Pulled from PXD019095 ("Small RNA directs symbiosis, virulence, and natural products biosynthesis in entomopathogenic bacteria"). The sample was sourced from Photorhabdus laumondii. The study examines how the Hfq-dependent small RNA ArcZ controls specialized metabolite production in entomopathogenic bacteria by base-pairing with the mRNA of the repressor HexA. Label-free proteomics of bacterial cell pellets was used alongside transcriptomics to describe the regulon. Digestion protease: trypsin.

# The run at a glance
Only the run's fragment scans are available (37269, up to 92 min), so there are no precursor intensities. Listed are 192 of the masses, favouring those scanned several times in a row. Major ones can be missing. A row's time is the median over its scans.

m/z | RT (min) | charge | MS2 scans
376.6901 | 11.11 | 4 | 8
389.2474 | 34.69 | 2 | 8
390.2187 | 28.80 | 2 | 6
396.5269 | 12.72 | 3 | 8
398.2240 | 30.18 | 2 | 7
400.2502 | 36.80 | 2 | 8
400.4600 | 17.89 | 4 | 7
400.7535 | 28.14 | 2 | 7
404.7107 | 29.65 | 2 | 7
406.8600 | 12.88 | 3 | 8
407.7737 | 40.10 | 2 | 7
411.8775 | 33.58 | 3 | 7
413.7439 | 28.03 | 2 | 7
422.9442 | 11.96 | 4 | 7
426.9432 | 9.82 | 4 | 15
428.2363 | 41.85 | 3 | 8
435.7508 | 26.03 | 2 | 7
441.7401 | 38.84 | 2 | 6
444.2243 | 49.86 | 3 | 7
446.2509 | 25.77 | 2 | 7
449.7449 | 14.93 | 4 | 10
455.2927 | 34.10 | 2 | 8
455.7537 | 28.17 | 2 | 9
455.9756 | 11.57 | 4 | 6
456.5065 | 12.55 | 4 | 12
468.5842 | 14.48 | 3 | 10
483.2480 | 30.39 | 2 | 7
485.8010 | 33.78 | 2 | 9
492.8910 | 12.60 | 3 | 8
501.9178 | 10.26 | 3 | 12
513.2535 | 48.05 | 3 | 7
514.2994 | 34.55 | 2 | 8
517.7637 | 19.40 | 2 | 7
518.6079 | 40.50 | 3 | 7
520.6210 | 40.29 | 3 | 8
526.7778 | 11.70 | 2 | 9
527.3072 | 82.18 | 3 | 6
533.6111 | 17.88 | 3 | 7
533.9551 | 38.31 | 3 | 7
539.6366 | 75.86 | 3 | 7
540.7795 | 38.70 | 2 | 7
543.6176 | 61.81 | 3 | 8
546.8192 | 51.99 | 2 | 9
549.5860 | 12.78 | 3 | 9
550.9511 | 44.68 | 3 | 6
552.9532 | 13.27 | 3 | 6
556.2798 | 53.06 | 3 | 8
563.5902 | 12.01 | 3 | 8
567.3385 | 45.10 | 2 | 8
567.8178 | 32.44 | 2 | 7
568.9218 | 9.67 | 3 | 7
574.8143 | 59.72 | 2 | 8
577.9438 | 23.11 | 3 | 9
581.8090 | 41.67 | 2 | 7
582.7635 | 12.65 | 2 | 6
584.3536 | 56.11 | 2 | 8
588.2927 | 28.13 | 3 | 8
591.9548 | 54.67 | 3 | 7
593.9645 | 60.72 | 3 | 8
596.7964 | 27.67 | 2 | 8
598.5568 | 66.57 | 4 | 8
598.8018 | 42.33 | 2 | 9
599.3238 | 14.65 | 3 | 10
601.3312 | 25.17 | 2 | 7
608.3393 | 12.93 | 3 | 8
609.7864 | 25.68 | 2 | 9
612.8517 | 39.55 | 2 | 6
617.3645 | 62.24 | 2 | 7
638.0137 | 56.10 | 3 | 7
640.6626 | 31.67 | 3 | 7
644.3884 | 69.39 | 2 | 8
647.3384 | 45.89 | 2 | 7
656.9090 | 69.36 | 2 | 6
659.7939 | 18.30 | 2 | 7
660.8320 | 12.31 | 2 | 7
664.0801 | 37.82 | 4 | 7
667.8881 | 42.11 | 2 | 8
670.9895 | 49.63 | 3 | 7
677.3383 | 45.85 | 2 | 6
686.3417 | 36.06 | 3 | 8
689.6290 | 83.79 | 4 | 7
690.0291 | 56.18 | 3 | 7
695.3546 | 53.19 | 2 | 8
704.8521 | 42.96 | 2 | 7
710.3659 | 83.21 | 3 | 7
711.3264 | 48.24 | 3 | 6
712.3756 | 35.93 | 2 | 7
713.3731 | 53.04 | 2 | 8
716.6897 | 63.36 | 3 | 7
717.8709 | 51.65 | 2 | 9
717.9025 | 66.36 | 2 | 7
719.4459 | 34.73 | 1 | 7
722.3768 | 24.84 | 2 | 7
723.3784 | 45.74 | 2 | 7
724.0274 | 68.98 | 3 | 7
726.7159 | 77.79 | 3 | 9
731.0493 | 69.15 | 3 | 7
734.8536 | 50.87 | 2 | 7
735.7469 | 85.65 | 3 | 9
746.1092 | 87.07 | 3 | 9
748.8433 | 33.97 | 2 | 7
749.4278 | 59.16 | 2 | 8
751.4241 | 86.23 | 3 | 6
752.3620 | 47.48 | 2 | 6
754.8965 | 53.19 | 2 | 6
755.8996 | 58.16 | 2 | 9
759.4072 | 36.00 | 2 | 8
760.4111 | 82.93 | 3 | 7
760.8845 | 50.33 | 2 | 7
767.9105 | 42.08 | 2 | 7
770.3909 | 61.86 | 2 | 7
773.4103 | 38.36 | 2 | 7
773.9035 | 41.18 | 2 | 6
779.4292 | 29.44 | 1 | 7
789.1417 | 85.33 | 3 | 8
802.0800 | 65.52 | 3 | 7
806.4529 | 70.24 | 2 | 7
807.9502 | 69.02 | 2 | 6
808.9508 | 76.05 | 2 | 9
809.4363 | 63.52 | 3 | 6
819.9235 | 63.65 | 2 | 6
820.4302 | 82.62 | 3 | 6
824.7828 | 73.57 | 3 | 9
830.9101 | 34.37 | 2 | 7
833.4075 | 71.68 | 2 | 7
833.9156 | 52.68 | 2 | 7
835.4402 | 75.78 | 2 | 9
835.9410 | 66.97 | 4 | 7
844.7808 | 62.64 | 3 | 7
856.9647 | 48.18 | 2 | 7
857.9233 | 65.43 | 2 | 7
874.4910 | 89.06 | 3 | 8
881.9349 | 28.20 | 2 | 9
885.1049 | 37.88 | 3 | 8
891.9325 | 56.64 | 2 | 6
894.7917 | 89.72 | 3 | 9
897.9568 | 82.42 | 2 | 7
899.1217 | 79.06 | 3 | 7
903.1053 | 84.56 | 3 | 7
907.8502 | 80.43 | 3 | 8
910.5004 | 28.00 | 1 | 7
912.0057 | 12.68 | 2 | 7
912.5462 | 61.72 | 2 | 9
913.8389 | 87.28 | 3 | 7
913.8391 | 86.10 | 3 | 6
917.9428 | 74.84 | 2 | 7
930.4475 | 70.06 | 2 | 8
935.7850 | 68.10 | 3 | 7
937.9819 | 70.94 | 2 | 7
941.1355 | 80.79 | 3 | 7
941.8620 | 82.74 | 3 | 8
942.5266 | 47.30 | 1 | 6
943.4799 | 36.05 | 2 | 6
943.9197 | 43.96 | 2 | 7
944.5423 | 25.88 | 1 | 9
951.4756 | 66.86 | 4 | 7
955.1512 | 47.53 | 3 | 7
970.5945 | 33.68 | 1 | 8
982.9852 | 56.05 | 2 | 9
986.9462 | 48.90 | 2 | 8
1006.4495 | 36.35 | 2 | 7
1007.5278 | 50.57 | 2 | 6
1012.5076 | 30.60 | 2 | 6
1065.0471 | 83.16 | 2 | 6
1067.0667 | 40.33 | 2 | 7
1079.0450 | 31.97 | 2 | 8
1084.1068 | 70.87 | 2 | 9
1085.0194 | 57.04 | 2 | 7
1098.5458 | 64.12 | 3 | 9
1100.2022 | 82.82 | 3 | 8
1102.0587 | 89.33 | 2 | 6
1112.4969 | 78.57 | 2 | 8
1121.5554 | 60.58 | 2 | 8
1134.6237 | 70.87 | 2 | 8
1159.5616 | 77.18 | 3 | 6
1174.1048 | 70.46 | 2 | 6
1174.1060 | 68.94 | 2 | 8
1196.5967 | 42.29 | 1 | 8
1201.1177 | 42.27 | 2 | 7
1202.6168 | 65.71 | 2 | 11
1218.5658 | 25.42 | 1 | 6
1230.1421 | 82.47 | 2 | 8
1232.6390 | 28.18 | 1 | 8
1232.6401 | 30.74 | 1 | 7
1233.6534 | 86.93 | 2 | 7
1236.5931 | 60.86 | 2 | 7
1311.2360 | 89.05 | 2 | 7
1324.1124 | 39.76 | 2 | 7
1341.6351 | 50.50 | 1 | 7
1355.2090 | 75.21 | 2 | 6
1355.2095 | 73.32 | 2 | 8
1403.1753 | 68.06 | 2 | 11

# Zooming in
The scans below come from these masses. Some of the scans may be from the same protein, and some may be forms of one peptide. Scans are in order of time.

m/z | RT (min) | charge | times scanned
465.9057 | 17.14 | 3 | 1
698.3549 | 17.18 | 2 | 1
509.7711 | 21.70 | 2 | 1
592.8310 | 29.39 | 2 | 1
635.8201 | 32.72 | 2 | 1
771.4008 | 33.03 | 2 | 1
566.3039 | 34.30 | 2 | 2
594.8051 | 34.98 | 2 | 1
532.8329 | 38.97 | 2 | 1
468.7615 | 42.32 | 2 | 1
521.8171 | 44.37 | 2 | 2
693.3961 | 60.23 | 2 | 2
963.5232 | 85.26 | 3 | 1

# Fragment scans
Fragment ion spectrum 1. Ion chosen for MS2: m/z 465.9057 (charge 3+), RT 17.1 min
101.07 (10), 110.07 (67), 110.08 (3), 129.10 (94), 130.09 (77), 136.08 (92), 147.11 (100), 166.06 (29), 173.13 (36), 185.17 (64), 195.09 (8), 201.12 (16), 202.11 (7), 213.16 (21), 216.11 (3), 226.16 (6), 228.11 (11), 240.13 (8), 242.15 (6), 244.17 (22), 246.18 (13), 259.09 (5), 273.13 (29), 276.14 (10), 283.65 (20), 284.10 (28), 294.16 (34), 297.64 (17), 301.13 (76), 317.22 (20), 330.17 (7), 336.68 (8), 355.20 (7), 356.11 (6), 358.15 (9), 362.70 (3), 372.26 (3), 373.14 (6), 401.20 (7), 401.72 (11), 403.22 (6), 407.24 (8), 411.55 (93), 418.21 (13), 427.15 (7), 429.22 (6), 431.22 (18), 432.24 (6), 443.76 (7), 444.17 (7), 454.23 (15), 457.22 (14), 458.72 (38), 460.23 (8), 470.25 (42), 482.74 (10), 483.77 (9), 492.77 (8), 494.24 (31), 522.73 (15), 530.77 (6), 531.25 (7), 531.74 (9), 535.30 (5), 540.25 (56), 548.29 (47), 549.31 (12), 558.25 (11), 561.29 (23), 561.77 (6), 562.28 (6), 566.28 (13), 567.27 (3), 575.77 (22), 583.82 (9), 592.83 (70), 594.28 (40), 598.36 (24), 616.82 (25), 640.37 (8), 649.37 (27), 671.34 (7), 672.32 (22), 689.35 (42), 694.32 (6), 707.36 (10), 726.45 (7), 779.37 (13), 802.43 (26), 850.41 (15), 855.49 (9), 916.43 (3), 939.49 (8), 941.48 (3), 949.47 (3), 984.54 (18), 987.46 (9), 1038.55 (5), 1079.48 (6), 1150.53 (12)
Interpreted peaks: immonium Q at 101.07; immonium H at 110.07; y1-H2O at 129.10; y1-NH3 at 130.09; immonium Y at 136.08; y1 at 147.11; HG internal at 195.09; IQ internal at 242.15; y2 at 246.18; a2 at 273.13; HGV internal at 294.16; b5 2+ at 297.64; b2 at 301.13; y3 at 317.22; b3 at 358.15; QED internal at 373.14; y7 2+ at 401.72; GVHI internal at 407.24; y11 3+ at 411.55; b7 2+ at 418.21; a4 at 429.22; HGVH internal at 431.22; y4 at 432.24; QEDA internal at 444.17; b4 at 457.22; parent-NH3 3+ at 460.23; y8 2+ at 470.25; b8 2+ at 482.74; b9-H2O 2+ at 531.25; b9-NH3 2+ at 531.74; b9 2+ at 540.25; y10 2+ at 548.29; y5 at 561.29; a5 at 566.28; b10 2+ at 575.77; b5 at 594.28; y11 2+ at 616.82; y6-H2O at 671.34; y6-NH3 at 672.32; y6 at 689.35; b6 at 707.36; y7 at 802.43; y8 at 939.49; y9 at 1038.55; b9 at 1079.48; b10 at 1150.53
ID: YHGVHIQEDAVK
Reliability: very high
Probably mixed in: VLSIEEKPEKPK (3+, m/z 466.27): b2 at 213.16; y2 at 244.17; y3 at 372.26; y5 at 598.36; y6 at 726.45; y7 at 855.49; y8 at 984.54

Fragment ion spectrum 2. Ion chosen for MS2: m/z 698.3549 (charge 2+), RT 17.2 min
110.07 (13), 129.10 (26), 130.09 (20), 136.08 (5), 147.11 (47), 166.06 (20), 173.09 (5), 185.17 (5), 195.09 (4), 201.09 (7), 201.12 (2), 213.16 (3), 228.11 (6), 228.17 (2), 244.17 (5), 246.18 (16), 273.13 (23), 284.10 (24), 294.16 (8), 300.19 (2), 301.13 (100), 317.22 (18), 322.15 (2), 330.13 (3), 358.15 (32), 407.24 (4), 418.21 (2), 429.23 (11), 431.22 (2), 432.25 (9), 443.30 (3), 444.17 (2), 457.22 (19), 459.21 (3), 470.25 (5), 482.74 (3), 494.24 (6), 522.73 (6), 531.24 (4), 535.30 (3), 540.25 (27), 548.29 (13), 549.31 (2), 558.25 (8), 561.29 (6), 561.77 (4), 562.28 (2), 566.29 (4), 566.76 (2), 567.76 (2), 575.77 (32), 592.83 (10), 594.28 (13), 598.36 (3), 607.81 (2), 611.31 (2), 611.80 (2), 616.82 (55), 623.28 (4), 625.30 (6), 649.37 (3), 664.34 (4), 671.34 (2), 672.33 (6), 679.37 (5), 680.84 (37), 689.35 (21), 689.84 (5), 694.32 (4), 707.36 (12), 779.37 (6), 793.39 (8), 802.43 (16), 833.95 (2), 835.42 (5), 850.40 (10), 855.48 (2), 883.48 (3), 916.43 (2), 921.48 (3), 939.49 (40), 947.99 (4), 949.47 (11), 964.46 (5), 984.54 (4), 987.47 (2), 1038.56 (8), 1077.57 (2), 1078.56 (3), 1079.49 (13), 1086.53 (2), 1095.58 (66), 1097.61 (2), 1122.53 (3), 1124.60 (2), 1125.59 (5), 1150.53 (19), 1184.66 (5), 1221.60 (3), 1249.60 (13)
The same neutral mass as scan 1, at another charge and at about the same time. Recurring here: that scan's y5, y6, y7, y8, y8 2+, y9, y10 2+ and y11 2+.
Interpreted peaks: immonium H at 110.07; y1-H2O at 129.10; y1-NH3 at 130.09; immonium Y at 136.08; y1 at 147.11; HG internal at 195.09; y2-H2O at 228.17; y2 at 246.18; a2 at 273.13; HGV internal at 294.16; y3-NH3 at 300.19; b2 at 301.13; y3 at 317.22; b3 at 358.15; GVHI internal at 407.24; b7 2+ at 418.21; a4 at 429.23; HGVH internal at 431.22; y4 at 432.25; QEDA internal at 444.17; b4 at 457.22; y8 2+ at 470.25; b8 2+ at 482.74; b9-H2O 2+ at 531.24; b9 2+ at 540.25; y10 2+ at 548.29; y5 at 561.29; a5 at 566.29; b10-H2O 2+ at 566.76; b10 2+ at 575.77; b5 at 594.28; y11-H2O 2+ at 607.81; y11 2+ at 616.82; b11 2+ at 625.30; y6-H2O at 671.34; y6-NH3 at 672.33; a6 at 679.37; y6 at 689.35; parent-NH3 2+ at 689.84; b6 at 707.36; y7 at 802.43; b7 at 835.42; y8-H2O at 921.48; y8 at 939.49; b8 at 964.46; y9 at 1038.56; y10-H2O at 1077.57; y10-NH3 at 1078.56; b9 at 1079.49; y10 at 1095.58; a10 at 1122.53; b10 at 1150.53; a11 at 1221.60; b11 at 1249.60
ID: YHGVHIQEDAVK
Reliability: very high

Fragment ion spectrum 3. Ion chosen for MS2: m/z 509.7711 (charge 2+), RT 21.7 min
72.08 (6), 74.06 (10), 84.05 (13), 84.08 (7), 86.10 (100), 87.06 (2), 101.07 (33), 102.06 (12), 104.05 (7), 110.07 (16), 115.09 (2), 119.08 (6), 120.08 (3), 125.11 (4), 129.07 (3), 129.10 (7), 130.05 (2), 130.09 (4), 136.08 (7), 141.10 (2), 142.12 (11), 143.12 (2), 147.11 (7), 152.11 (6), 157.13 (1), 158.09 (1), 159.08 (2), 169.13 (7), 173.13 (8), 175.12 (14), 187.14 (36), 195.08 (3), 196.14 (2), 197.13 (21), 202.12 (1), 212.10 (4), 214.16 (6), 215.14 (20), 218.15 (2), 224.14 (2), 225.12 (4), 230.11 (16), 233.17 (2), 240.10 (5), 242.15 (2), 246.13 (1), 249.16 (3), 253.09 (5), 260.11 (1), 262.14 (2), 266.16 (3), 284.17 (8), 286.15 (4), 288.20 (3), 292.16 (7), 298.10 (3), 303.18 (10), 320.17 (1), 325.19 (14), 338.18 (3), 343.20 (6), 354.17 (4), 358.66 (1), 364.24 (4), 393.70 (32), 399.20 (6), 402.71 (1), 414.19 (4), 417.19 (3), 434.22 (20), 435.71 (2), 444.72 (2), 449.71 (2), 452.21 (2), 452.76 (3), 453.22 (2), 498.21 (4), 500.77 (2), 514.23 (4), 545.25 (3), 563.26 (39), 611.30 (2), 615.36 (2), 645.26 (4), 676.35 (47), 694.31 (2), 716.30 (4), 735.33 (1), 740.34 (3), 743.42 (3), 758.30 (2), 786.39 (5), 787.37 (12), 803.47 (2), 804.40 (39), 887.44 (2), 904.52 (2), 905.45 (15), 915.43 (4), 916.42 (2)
Interpreted peaks: immonium T at 74.06; immonium E-H2O at 84.05; immonium L/I at 86.10; immonium Q at 101.07; immonium E at 102.06; immonium M at 104.05; y1-NH3 at 158.09; y1 at 175.12; a2 at 187.14; b2-H2O at 197.13; TQ-CO internal at 202.12; TQ-H2O internal at 212.10; QI-CO internal at 214.16; b2 at 215.14; TQ internal at 230.11; QI internal at 242.15; MQ internal at 260.11; y2-NH3 at 286.15; y2 at 303.18; b3-H2O at 325.19; b3 at 343.20; y6-H2O 2+ at 393.70; y6 2+ at 402.71; y3-NH3 at 417.19; y3 at 434.22; y7-NH3 2+ at 444.72; parent-H2O 2+ at 500.77; y4-H2O at 545.25; y4 at 563.26; y5 at 676.35; y6-H2O at 786.39; y6-NH3 at 787.37; y6 at 804.40; y7-H2O at 887.44; y7 at 905.45
ID: LTQIEMQR
Reliability: very high
Probably mixed in: SIHC(cam)LEAAMDHDK (3+, m/z 509.56): y1 at 147.11; y2 at 262.14; b3 at 338.18; y3 at 399.20; b4 at 498.21; y4 at 514.23; b5 at 611.30; y5 at 645.26; y6 at 716.30; b6 at 740.34

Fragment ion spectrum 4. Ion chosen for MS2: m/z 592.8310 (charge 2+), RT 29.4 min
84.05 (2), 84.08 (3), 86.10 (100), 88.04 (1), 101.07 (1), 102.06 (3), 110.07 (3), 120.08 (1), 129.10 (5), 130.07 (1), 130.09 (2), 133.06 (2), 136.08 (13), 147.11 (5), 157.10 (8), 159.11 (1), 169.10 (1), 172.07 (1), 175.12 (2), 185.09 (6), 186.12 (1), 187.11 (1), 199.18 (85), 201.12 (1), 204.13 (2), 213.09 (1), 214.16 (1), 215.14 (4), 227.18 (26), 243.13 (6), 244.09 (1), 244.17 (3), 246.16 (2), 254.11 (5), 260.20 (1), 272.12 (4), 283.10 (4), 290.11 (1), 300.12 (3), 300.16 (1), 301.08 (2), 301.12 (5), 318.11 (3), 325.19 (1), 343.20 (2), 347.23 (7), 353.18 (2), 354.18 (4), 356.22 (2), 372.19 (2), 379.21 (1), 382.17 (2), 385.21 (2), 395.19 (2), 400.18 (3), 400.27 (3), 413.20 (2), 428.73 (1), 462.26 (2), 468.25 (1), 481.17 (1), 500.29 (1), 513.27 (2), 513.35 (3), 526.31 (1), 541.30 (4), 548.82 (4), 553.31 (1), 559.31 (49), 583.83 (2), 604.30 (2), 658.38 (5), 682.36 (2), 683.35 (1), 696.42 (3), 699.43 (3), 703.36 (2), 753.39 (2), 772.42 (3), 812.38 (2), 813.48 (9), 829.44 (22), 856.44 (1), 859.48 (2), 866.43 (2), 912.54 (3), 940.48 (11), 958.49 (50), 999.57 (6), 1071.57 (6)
Interpreted peaks: immonium E-H2O at 84.05; immonium K-NH3 at 84.08; immonium L/I at 86.10; immonium D at 88.04; immonium E at 102.06; y1-H2O at 129.10; y1-NH3 at 130.09; y1 at 147.11; GN internal at 172.07; PD-CO internal at 185.09; a2 at 199.18; SL internal at 201.12; PD internal at 213.09; IE-CO internal at 215.14; b2 at 227.18; IE internal at 243.13; y2 at 260.20; EGN-H2O internal at 283.10; PDS internal at 300.12; IEG internal at 300.16; EGN internal at 301.12; y3 at 347.23; b3 at 356.22; EGNV internal at 400.18; PDSL internal at 413.20; y4 at 462.26; y5-H2O at 541.30; y5 at 559.31; parent-H2O 2+ at 583.83; y6 at 658.38; y7 at 772.42; y8 at 829.44; y9-H2O at 940.48; y9 at 958.49; y10 at 1071.57
ID: IIEGNVPDSLK
Reliability: very high

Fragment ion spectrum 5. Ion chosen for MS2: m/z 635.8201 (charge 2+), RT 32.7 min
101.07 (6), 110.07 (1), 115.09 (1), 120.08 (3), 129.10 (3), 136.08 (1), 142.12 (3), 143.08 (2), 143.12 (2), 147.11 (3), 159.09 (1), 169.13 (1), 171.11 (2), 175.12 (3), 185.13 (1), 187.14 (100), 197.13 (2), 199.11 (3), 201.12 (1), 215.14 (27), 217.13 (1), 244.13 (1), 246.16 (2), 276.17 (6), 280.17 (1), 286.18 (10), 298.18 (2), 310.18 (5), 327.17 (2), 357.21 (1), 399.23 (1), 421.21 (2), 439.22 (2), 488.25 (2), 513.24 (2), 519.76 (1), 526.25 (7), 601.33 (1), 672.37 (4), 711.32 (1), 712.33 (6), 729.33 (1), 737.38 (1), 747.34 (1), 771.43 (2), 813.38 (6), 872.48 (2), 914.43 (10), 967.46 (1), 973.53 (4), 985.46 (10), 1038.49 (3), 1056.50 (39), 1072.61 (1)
Interpreted peaks: AA-CO internal at 115.09; y1-H2O at 129.10; immonium Y at 136.08; AA internal at 143.08; y1 at 147.11; immonium W at 159.09; IA internal at 185.13; a2 at 187.14; b2-H2O at 197.13; b2 at 215.14; AAT internal at 244.13; b3 at 286.18; y2 at 310.18; b4 at 357.21; y3-H2O at 421.21; y3 at 439.22; y4 at 526.25; y5 at 712.33; y6 at 813.38; y7 at 914.43; y8-H2O at 967.46; y8 at 985.46; y9-H2O at 1038.49; y9 at 1056.50
ID: TIAATTWSEYK
Reliability: very high

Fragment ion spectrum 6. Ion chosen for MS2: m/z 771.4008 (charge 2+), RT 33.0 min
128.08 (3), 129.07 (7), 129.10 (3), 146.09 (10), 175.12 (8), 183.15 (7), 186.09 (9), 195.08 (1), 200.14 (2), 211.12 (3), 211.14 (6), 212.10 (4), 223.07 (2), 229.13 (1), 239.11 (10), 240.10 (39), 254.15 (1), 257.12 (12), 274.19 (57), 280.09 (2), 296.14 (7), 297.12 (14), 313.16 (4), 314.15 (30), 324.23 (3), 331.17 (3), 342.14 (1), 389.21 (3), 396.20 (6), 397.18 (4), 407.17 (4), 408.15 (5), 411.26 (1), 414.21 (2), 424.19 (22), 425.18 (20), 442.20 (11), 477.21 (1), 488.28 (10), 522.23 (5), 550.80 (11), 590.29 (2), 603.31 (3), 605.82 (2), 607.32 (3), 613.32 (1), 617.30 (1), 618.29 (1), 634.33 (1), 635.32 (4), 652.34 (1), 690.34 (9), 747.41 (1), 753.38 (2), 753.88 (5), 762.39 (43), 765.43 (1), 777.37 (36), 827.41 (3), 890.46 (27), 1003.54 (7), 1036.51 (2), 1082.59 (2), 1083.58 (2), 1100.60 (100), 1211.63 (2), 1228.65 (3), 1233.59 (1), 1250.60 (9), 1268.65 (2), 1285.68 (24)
Interpreted peaks: y1 at 175.12; PL-CO internal at 183.15; QG internal at 186.09; PL internal at 211.14; a2 at 229.13; b2-H2O at 239.11; b2-NH3 at 240.10; b2 at 257.12; y2 at 274.19; b3-H2O at 296.14; b3-NH3 at 297.12; b3 at 314.15; PLL internal at 324.23; y3 at 389.21; PLLS internal at 411.26; a4 at 414.21; b4-H2O at 424.19; b4-NH3 at 425.18; b4 at 442.20; y4 at 488.28; b5-NH3 at 522.23; y10 2+ at 550.80; y5 at 603.31; y11-H2O 2+ at 605.82; PLLSSD internal at 613.32; b6-H2O at 634.33; b6-NH3 at 635.32; b6 at 652.34; y6 at 690.34; b7-H2O at 747.41; parent-H2O 2+ at 762.39; b7 at 765.43; y7 at 777.37; y8 at 890.46; y9 at 1003.54; b10-H2O at 1036.51; y10-H2O at 1082.59; y10-NH3 at 1083.58; y10 at 1100.60; y11-NH3 at 1211.63; y11 at 1228.65; b12-H2O at 1250.60; y12 at 1285.68
ID: QQGQPLLSSDVDVR
Reliability: very high

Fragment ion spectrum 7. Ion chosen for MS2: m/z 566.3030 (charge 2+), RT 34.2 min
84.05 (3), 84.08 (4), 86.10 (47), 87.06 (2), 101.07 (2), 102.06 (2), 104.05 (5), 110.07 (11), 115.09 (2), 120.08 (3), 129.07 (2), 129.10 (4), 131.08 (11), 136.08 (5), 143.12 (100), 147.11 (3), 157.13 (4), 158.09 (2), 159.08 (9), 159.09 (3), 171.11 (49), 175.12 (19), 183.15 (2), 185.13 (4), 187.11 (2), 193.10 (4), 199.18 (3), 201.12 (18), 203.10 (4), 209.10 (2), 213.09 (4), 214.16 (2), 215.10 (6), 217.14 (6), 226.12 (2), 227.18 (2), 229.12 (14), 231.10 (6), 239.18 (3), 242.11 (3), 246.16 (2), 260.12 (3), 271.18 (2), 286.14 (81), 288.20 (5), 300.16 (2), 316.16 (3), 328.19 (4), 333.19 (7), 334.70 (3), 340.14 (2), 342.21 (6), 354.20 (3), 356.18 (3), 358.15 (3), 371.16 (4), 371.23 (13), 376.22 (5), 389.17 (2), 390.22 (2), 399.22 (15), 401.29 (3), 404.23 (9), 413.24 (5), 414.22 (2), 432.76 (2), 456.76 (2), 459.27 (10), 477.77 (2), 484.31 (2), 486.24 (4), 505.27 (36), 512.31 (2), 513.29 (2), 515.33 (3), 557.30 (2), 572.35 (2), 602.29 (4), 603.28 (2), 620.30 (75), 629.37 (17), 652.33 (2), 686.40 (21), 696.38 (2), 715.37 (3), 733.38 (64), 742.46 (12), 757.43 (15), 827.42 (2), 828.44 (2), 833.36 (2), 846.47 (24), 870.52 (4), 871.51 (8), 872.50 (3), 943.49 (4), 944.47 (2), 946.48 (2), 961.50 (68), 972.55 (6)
Interpreted peaks: immonium L/I at 86.10; AS-CO internal at 131.08; a2 at 143.12; y1-NH3 at 158.09; AS internal at 159.08; b2 at 171.11; y1 at 175.12; VD-CO internal at 187.11; LL-CO internal at 199.18; DL-CO internal at 201.12; VD internal at 215.10; LL internal at 227.18; DL internal at 229.12; TAS-H2O internal at 242.11; y2 at 246.16; TAS internal at 260.12; b3 at 286.14; y3-NH3 at 316.16; VDL internal at 328.19; y3 at 333.19; DLL internal at 342.21; a4 at 371.23; b4 at 399.22; y4 at 404.23; a5 at 484.31; y5 at 505.27; b5 at 512.31; parent-H2O 2+ at 557.30; y6-H2O at 602.29; y6-H2O isotope at 603.28; y6 at 620.30; y7-H2O at 715.37; y7 at 733.38; y8 at 846.47; y9-H2O at 943.49; y9-NH3 at 944.47; y9 at 961.50
ID: AVDLLDTASAR
Reliability: very high
Probably mixed in: GYHKPIMLAGGIGNIR (3+, m/z 566.32): y2 at 288.20; b3 at 358.15; y4 at 459.27; b4 at 486.24; y5 at 572.35; y6 at 629.37; y7 at 686.40; b6 at 696.38; y8 at 757.43; b7 at 827.42; y9 at 870.52

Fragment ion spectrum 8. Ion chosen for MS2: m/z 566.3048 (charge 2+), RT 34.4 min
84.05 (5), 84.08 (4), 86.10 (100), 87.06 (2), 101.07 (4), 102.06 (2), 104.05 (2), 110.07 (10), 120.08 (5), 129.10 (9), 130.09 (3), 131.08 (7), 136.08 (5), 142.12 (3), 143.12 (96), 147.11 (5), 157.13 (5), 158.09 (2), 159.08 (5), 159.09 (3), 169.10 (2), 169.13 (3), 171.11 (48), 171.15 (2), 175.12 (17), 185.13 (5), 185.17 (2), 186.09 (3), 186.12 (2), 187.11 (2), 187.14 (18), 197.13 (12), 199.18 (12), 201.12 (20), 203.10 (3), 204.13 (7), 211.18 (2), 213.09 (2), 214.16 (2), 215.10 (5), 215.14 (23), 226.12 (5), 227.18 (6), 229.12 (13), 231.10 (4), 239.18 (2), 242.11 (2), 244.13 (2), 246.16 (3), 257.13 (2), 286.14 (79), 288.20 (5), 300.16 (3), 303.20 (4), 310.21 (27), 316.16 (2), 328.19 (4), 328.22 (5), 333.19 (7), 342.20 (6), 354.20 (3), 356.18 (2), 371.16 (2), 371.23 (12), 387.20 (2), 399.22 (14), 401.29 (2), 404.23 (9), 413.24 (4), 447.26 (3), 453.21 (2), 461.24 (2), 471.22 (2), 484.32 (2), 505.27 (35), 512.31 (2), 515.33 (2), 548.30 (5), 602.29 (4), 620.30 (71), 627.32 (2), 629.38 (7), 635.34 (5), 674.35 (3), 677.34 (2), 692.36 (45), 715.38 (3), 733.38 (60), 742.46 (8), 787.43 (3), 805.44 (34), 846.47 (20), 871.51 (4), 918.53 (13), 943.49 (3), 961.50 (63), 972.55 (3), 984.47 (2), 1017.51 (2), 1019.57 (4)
The same precursor as scan 7 and at about the same time. The peaks in common include scan 7's y2, y3, y4, y5, y6, y7, y8 and y9.
Interpreted peaks: immonium L/I at 86.10; AS-CO internal at 131.08; a2 at 143.12; y1-NH3 at 158.09; AS internal at 159.08; b2 at 171.11; y1 at 175.12; VD-CO internal at 187.11; LL-CO internal at 199.18; DL-CO internal at 201.12; VD internal at 215.10; LL internal at 227.18; DL internal at 229.12; y2 at 246.16; b3 at 286.14; y3-NH3 at 316.16; VDL internal at 328.19; y3 at 333.19; DLL internal at 342.20; a4 at 371.23; y4-NH3 at 387.20; b4 at 399.22; y4 at 404.23; a5 at 484.32; y5 at 505.27; b5 at 512.31; y6-H2O at 602.29; y6 at 620.30; y7-H2O at 715.38; y7 at 733.38; y8 at 846.47; y9-H2O at 943.49; y9 at 961.50
ID: AVDLLDTASAR
Reliability: very high
Probably mixed in: LTILGSTGSVGK (2+, m/z 566.83): y1 at 147.11; y2 at 204.13; b2 at 215.14; y3 at 303.20; b3 at 328.22; y5 at 447.26; y6 at 548.30; y7 at 635.34; y8 at 692.36; y9 at 805.44; y10 at 918.53; y11 at 1019.57

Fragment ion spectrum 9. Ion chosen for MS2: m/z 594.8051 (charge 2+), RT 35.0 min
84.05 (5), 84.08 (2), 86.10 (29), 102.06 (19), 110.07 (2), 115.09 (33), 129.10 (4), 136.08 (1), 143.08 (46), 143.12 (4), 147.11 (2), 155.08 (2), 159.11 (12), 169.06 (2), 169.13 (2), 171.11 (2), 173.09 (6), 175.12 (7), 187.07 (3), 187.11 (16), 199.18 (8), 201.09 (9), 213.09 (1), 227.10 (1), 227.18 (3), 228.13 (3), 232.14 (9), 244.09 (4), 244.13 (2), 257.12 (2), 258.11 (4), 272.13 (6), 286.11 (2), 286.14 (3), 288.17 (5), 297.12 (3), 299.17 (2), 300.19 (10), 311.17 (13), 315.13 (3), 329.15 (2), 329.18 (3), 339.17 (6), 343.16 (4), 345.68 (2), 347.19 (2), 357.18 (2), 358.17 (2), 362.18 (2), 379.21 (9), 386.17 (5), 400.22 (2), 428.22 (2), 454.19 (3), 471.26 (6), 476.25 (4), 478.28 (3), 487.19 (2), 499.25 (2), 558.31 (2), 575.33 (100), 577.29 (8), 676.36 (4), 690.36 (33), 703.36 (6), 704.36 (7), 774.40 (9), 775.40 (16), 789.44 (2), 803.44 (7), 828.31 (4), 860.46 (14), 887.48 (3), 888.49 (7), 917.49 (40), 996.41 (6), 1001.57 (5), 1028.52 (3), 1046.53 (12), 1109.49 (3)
Interpreted peaks: immonium E-H2O at 84.05; immonium L/I at 86.10; immonium E at 102.06; a2 at 115.09; b2 at 143.08; GI-CO internal at 143.12; EG-H2O internal at 169.06; GI internal at 171.11; AE-CO internal at 173.09; y1 at 175.12; EG internal at 187.07; AE internal at 201.09; DP internal at 213.09; GGI internal at 228.13; y2 at 232.14; EGG internal at 244.09; a3 at 244.13; AEG internal at 258.11; b3 at 272.13; GID internal at 286.14; AEGG internal at 315.13; b4 at 329.15; GGID internal at 343.16; y6 2+ at 345.68; EGGI internal at 357.18; a5 at 358.17; y3-NH3 at 362.18; y3 at 379.21; b5 at 386.17; a6 at 471.26; y4 at 478.28; b6 at 499.25; y5-NH3 at 558.31; y5 at 575.33; y6 at 690.36; y7 at 803.44; y8 at 860.46; y9 at 917.49; y10-H2O at 1028.52; y10 at 1046.53
ID: AAEGGIDPVFGR
Reliability: very high
Probably mixed in: SVLIAGGIEAEK (2+, m/z 593.84): y1 at 147.11; b2 at 187.11; b3 at 300.19; y3 at 347.19; y7 at 703.36; y8 at 774.40; y9 at 887.48

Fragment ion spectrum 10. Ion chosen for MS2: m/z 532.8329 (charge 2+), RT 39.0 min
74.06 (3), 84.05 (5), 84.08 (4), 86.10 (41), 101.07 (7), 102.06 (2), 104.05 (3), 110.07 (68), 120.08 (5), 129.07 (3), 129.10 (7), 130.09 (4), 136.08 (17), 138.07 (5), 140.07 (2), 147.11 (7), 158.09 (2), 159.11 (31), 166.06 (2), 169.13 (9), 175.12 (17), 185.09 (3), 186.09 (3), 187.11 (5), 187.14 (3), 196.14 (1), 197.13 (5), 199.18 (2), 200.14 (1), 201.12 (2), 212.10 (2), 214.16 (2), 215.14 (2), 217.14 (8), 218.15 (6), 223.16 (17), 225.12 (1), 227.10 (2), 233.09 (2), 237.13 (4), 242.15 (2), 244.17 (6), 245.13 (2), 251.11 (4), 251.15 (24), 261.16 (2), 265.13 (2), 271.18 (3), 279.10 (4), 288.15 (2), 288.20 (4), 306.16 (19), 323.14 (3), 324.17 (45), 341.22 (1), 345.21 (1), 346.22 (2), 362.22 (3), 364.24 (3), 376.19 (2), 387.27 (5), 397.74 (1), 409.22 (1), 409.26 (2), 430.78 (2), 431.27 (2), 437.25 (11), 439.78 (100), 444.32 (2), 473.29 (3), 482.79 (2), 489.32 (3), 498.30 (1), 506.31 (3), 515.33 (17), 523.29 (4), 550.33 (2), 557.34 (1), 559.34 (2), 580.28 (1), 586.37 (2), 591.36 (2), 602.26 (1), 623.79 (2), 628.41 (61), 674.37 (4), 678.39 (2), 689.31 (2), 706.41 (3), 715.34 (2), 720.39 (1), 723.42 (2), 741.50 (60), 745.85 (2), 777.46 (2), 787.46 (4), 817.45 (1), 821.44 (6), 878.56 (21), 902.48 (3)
Interpreted peaks: immonium Q-NH3 at 84.05; immonium L/I at 86.10; immonium Q at 101.07; immonium H at 110.07; y1-NH3 at 158.09; a2 at 159.11; y1 at 175.12; b2 at 187.11; LQ-CO internal at 214.16; HL-CO internal at 223.16; VH internal at 237.13; LQ internal at 242.15; HL internal at 251.15; y2-NH3 at 271.18; y2 at 288.20; b3-H2O at 306.16; b3 at 324.17; LQV internal at 341.22; HLL internal at 364.24; y3 at 387.27; a4 at 409.26; y7-NH3 2+ at 431.27; b4 at 437.25; y7 2+ at 439.78; y8 2+ at 489.32; y4-NH3 at 498.30; y4 at 515.33; b5 at 550.33; y5 at 628.41; b6 at 678.39; y6 at 741.50; b7 at 777.46; y7 at 878.56
ID: SVHLLQVLR
Reliability: very high

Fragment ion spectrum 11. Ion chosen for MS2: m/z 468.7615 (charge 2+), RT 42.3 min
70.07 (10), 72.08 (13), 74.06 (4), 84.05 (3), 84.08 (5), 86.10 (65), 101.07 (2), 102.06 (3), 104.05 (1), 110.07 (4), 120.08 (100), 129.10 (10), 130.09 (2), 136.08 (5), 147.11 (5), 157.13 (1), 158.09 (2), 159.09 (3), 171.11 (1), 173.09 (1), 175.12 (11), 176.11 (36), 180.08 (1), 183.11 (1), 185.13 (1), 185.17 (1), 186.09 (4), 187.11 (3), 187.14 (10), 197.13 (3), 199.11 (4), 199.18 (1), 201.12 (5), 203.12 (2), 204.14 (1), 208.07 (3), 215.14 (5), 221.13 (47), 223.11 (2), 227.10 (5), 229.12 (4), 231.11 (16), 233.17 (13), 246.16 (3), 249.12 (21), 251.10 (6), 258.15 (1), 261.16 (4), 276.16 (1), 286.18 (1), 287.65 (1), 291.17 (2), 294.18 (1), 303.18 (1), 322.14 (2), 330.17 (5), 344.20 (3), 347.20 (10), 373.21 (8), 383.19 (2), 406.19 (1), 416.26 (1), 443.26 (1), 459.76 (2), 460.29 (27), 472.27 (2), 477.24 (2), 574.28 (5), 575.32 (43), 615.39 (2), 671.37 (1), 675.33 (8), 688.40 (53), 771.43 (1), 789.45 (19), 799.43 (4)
Interpreted peaks: immonium T at 74.06; immonium L/I at 86.10; immonium F at 120.08; y1-NH3 at 158.09; TA internal at 173.09; y1 at 175.12; TL-CO internal at 187.14; TL-H2O internal at 197.13; LD-CO internal at 201.12; TL internal at 215.14; a2 at 221.13; LD internal at 229.12; b2-H2O at 231.11; y2 at 246.16; b2 at 249.12; ITA internal at 286.18; TLD internal at 330.17; b3-H2O at 344.20; y3 at 347.20; TLDI internal at 443.26; parent-H2O 2+ at 459.76; y4 at 460.29; b4 at 477.24; y5 at 575.32; y6-NH3 at 671.37; y6 at 688.40; y7-H2O at 771.43; y7 at 789.45
ID: FTLDITAR
Reliability: very high

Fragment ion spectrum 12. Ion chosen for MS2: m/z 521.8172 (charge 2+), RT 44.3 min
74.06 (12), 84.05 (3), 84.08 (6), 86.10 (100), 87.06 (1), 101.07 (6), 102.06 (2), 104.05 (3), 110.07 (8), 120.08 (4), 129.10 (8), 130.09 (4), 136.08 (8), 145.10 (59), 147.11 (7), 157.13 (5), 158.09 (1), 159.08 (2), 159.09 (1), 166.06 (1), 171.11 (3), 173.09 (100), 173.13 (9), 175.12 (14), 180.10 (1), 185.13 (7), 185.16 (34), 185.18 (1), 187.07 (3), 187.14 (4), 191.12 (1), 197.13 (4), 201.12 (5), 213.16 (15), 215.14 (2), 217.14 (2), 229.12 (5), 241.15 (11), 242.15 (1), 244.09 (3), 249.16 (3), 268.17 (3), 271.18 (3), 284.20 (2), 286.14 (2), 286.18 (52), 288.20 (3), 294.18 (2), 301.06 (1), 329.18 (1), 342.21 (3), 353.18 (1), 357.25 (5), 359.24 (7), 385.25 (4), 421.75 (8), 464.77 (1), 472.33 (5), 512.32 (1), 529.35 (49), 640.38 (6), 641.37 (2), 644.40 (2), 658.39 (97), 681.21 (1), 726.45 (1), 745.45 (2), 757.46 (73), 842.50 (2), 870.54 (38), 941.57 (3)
Interpreted peaks: a1 at 74.06; immonium E-H2O at 84.05; immonium L/I at 86.10; immonium E at 102.06; a2 at 145.10; AL-CO internal at 157.13; y1-NH3 at 158.09; EG-CO internal at 159.08; GL internal at 171.11; b2 at 173.09; y1 at 175.12; AL internal at 185.13; LV-CO internal at 185.16; EG internal at 187.07; VE-CO internal at 201.12; LV internal at 213.16; VE internal at 229.12; GLA internal at 242.15; b3-H2O at 268.17; y2-NH3 at 271.18; ALV internal at 284.20; VEG internal at 286.14; b3 at 286.18; y2 at 288.20; a4 at 357.25; y3 at 359.24; b4 at 385.25; y4 at 472.33; y5-NH3 at 512.32; y5 at 529.35; y6-H2O at 640.38; y6-NH3 at 641.37; y6 at 658.39; y7 at 757.46; y8 at 870.54; y9 at 941.57
ID: TALVEGLALR
Reliability: very high

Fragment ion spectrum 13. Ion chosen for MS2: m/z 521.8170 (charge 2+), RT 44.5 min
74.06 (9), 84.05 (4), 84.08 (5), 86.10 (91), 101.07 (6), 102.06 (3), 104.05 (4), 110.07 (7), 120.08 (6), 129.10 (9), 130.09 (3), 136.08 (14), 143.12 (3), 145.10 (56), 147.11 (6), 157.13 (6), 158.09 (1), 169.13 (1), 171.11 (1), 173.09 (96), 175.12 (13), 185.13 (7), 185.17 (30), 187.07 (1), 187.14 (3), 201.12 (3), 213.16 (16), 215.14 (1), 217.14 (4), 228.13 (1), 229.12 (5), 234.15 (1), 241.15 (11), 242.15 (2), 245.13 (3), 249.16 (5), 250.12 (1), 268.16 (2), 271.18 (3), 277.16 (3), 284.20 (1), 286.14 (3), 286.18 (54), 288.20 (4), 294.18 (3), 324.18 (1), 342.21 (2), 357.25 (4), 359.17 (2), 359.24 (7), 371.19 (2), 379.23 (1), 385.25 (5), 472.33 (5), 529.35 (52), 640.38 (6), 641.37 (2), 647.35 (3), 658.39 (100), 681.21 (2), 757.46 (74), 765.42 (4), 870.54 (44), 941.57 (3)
Same precursor as scan 12 and at about the same time. Recurring here: that scan's y2, y3, y4, y5, y6, y7, y8 and y9.
Interpreted peaks: a1 at 74.06; immonium E-H2O at 84.05; immonium L/I at 86.10; immonium E at 102.06; GL-CO internal at 143.12; a2 at 145.10; AL-CO internal at 157.13; y1-NH3 at 158.09; GL internal at 171.11; b2 at 173.09; y1 at 175.12; AL internal at 185.13; LV-CO internal at 185.17; EG internal at 187.07; VE-CO internal at 201.12; LV internal at 213.16; VE internal at 229.12; GLA internal at 242.15; b3-H2O at 268.16; y2-NH3 at 271.18; ALV internal at 284.20; VEG internal at 286.14; b3 at 286.18; y2 at 288.20; LVE internal at 342.21; a4 at 357.25; y3 at 359.24; EGLA internal at 371.19; y7 2+ at 379.23; b4 at 385.25; y4 at 472.33; y5 at 529.35; y6-H2O at 640.38; y6 at 658.39; y7 at 757.46; y8 at 870.54; y9 at 941.57
ID: TALVEGLALR
Reliability: very high

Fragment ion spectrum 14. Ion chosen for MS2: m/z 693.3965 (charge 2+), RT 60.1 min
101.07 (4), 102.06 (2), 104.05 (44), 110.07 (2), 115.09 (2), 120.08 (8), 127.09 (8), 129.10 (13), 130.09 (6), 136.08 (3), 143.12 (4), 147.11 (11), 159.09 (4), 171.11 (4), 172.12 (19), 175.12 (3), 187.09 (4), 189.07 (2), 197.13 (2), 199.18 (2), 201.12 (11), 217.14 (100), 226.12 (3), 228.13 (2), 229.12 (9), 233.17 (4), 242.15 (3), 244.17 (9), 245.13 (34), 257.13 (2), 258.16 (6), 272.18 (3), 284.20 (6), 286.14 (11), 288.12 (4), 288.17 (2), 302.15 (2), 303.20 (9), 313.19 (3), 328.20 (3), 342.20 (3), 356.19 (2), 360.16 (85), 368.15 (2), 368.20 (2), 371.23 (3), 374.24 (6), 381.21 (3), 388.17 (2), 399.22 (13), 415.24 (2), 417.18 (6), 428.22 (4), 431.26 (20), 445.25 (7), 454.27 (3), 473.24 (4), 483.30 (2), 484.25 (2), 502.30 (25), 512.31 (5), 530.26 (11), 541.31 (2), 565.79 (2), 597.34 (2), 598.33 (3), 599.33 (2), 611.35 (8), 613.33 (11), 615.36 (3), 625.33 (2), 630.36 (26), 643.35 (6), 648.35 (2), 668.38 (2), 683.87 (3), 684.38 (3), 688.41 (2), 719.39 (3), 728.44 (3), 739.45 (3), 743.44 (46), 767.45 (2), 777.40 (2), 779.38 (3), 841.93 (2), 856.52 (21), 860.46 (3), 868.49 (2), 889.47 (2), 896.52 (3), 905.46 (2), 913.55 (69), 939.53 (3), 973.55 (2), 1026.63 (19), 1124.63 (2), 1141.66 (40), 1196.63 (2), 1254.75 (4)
Interpreted peaks: immonium Q at 101.07; immonium M at 104.05; y1-H2O at 129.10; y1-NH3 at 130.09; LG-CO internal at 143.12; y1 at 147.11; LG internal at 171.11; LD-CO internal at 201.12; a2 at 217.14; AGV internal at 228.13; LD internal at 229.12; LQ internal at 242.15; b2 at 245.13; QAG internal at 257.13; LGL internal at 284.20; DLG internal at 286.14; y3 at 303.20; LQA internal at 313.19; LDL internal at 342.20; b3 at 360.16; y4 at 374.24; LDLG internal at 399.22; y5 at 431.26; a4 at 445.25; b4 at 473.24; y6 at 502.30; b5 at 530.26; y7-NH3 at 613.33; a6 at 615.36; y7 at 630.36; b6 at 643.35; y8 at 743.44; y9 at 856.52; y10-NH3 at 896.52; y10 at 913.55; y11 at 1026.63; y12-NH3 at 1124.63; y12 at 1141.66; y13 at 1254.75
ID: MLDLGLLQAGAGVK
Reliability: very high

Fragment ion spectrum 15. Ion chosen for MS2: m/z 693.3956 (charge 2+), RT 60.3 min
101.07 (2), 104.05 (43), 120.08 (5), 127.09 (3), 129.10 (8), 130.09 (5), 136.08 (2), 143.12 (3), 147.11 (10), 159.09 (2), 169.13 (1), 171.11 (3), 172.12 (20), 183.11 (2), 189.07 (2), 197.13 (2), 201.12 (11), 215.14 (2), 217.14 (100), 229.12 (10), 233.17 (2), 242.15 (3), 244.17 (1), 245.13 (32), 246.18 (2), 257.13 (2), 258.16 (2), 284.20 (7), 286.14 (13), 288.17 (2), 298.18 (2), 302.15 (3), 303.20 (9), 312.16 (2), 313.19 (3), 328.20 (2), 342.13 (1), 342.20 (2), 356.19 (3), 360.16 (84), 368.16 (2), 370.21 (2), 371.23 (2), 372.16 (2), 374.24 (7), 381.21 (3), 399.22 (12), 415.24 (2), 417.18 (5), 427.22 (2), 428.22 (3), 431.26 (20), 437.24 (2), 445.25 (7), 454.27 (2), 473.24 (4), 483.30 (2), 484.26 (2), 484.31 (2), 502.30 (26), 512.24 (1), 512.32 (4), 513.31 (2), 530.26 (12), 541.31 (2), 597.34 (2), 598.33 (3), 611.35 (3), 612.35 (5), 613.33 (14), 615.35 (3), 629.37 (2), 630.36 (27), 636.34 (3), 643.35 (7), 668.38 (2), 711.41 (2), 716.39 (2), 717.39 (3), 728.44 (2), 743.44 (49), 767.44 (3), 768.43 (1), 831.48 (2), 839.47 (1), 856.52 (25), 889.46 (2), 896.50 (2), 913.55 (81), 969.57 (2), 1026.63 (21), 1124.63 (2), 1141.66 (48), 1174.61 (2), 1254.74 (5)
Same precursor as scan 14 and at about the same time. The peaks in common include that scan's y6, y7, y8, y9, y10, y11, y12 and y13.
Interpreted peaks: immonium Q at 101.07; immonium M at 104.05; y1-H2O at 129.10; y1-NH3 at 130.09; LG-CO internal at 143.12; y1 at 147.11; LG internal at 171.11; LD-CO internal at 201.12; a2 at 217.14; LD internal at 229.12; LQ internal at 242.15; b2 at 245.13; y2 at 246.18; QAG internal at 257.13; LGL internal at 284.20; DLG internal at 286.14; y3 at 303.20; LQA internal at 313.19; LDL internal at 342.20; b3 at 360.16; LQAG internal at 370.21; y4 at 374.24; LDLG internal at 399.22; y5 at 431.26; a4 at 445.25; b4 at 473.24; y6 at 502.30; b5 at 530.26; y7-NH3 at 613.33; a6 at 615.35; y7 at 630.36; b6 at 643.35; y8 at 743.44; y9 at 856.52; y10 at 913.55; y11 at 1026.63; y12-NH3 at 1124.63; y12 at 1141.66; y13 at 1254.74
ID: MLDLGLLQAGAGVK
Reliability: very high

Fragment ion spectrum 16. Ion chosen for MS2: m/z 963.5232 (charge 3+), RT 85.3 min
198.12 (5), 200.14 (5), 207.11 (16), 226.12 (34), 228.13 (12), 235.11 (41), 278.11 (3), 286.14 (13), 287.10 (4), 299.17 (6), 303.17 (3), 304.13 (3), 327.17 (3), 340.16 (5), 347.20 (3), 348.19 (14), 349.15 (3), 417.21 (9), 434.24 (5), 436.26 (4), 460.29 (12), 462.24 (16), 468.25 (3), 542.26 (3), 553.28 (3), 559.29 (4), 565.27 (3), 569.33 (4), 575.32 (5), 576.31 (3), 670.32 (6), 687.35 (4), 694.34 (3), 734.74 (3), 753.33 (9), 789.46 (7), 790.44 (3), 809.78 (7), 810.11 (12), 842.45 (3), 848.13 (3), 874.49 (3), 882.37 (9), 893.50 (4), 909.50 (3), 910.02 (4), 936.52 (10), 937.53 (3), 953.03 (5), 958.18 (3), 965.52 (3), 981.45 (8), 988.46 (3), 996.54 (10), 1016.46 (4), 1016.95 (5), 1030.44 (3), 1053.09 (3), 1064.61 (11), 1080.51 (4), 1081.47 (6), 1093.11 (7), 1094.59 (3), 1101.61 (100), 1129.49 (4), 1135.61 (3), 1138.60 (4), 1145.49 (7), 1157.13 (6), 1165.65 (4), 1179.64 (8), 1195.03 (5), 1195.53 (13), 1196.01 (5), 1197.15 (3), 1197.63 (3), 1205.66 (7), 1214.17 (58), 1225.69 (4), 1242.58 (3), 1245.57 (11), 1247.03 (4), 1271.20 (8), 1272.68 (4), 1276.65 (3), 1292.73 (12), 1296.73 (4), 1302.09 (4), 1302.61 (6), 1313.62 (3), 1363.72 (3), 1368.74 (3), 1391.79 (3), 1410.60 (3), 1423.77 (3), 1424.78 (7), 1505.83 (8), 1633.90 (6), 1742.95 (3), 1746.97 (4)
Relative to scan 11, this peptide measures about 1952.04 Da heavier. The peaks in common include scan 11's y3, y4, y5 and y7.
Interpreted peaks: PQ-CO internal at 198.12; LN-CO internal at 200.14; a2 at 207.11; PQ internal at 226.12; LN internal at 228.13; b2 at 235.11; ALN internal at 299.17; NPQ internal at 340.16; y3 at 347.20; b3 at 348.19; a4 at 434.24; PQPL internal at 436.26; y4 at 460.29; b4 at 462.24; b5-NH3 at 542.26; b5 at 559.29; PLSSAL internal at 569.33; y5 at 575.32; y5 isotope at 576.31; b6-NH3 at 670.32; b6 at 687.35; y7 at 789.46; y16 2+ at 909.50; y16 2+ isotope at 910.02; y8 at 936.52; y8 isotope at 937.53; y17 2+ at 953.03; y18 2+ at 996.54; y19 2+ at 1053.09; y9 at 1064.61; y20-NH3 2+ at 1093.11; y20 2+ at 1101.61; y21-NH3 2+ at 1157.13; y21 2+ at 1165.65; y10 at 1179.64; y22-NH3 2+ at 1205.66; y22 2+ at 1214.17; y23 2+ at 1271.20; y11 at 1292.73; y12 at 1391.79; y13 at 1505.83; y14 at 1633.90; y15 at 1746.97
ID: YALNPQPLSSALQNVLDKFTLDITAR
Reliability: very high

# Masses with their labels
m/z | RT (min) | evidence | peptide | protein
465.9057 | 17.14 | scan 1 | YHGVHIQEDAVK | tssH
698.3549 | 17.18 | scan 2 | YHGVHIQEDAVK | tssH
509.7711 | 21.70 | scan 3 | LTQIEMQR | tssH
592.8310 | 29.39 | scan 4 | IIEGNVPDSLK | tssH
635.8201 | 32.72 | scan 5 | TIAATTWSEYK | tssH
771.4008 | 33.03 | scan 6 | QQGQPLLSSDVDVR | tssH
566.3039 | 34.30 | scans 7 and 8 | AVDLLDTASAR | tssH
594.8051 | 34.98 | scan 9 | AAEGGIDPVFGR | tssH
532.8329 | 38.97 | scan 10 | SVHLLQVLR | tssH
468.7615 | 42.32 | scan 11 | FTLDITAR | tssH
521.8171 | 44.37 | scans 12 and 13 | TALVEGLALR | tssH
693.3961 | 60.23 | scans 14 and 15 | MLDLGLLQAGAGVK | tssH
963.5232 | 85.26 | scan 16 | YALNPQPLSSALQNVLDKFTLDITAR | tssH

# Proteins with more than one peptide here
- Scans 1, 2, 3, 4, 5, 6, 7, 8, 9, 10, 11, 12, 13, 14, 15 and 16: 12 peptides of Type VI secretion system ATPase TssH (tssH, A0A6L9JWV4). These scans cover residues 113-121, 183-220, 250-270, 276-289, 347-357, 397-408, 427-437, 481-488 and 536-549 of its 893 residues.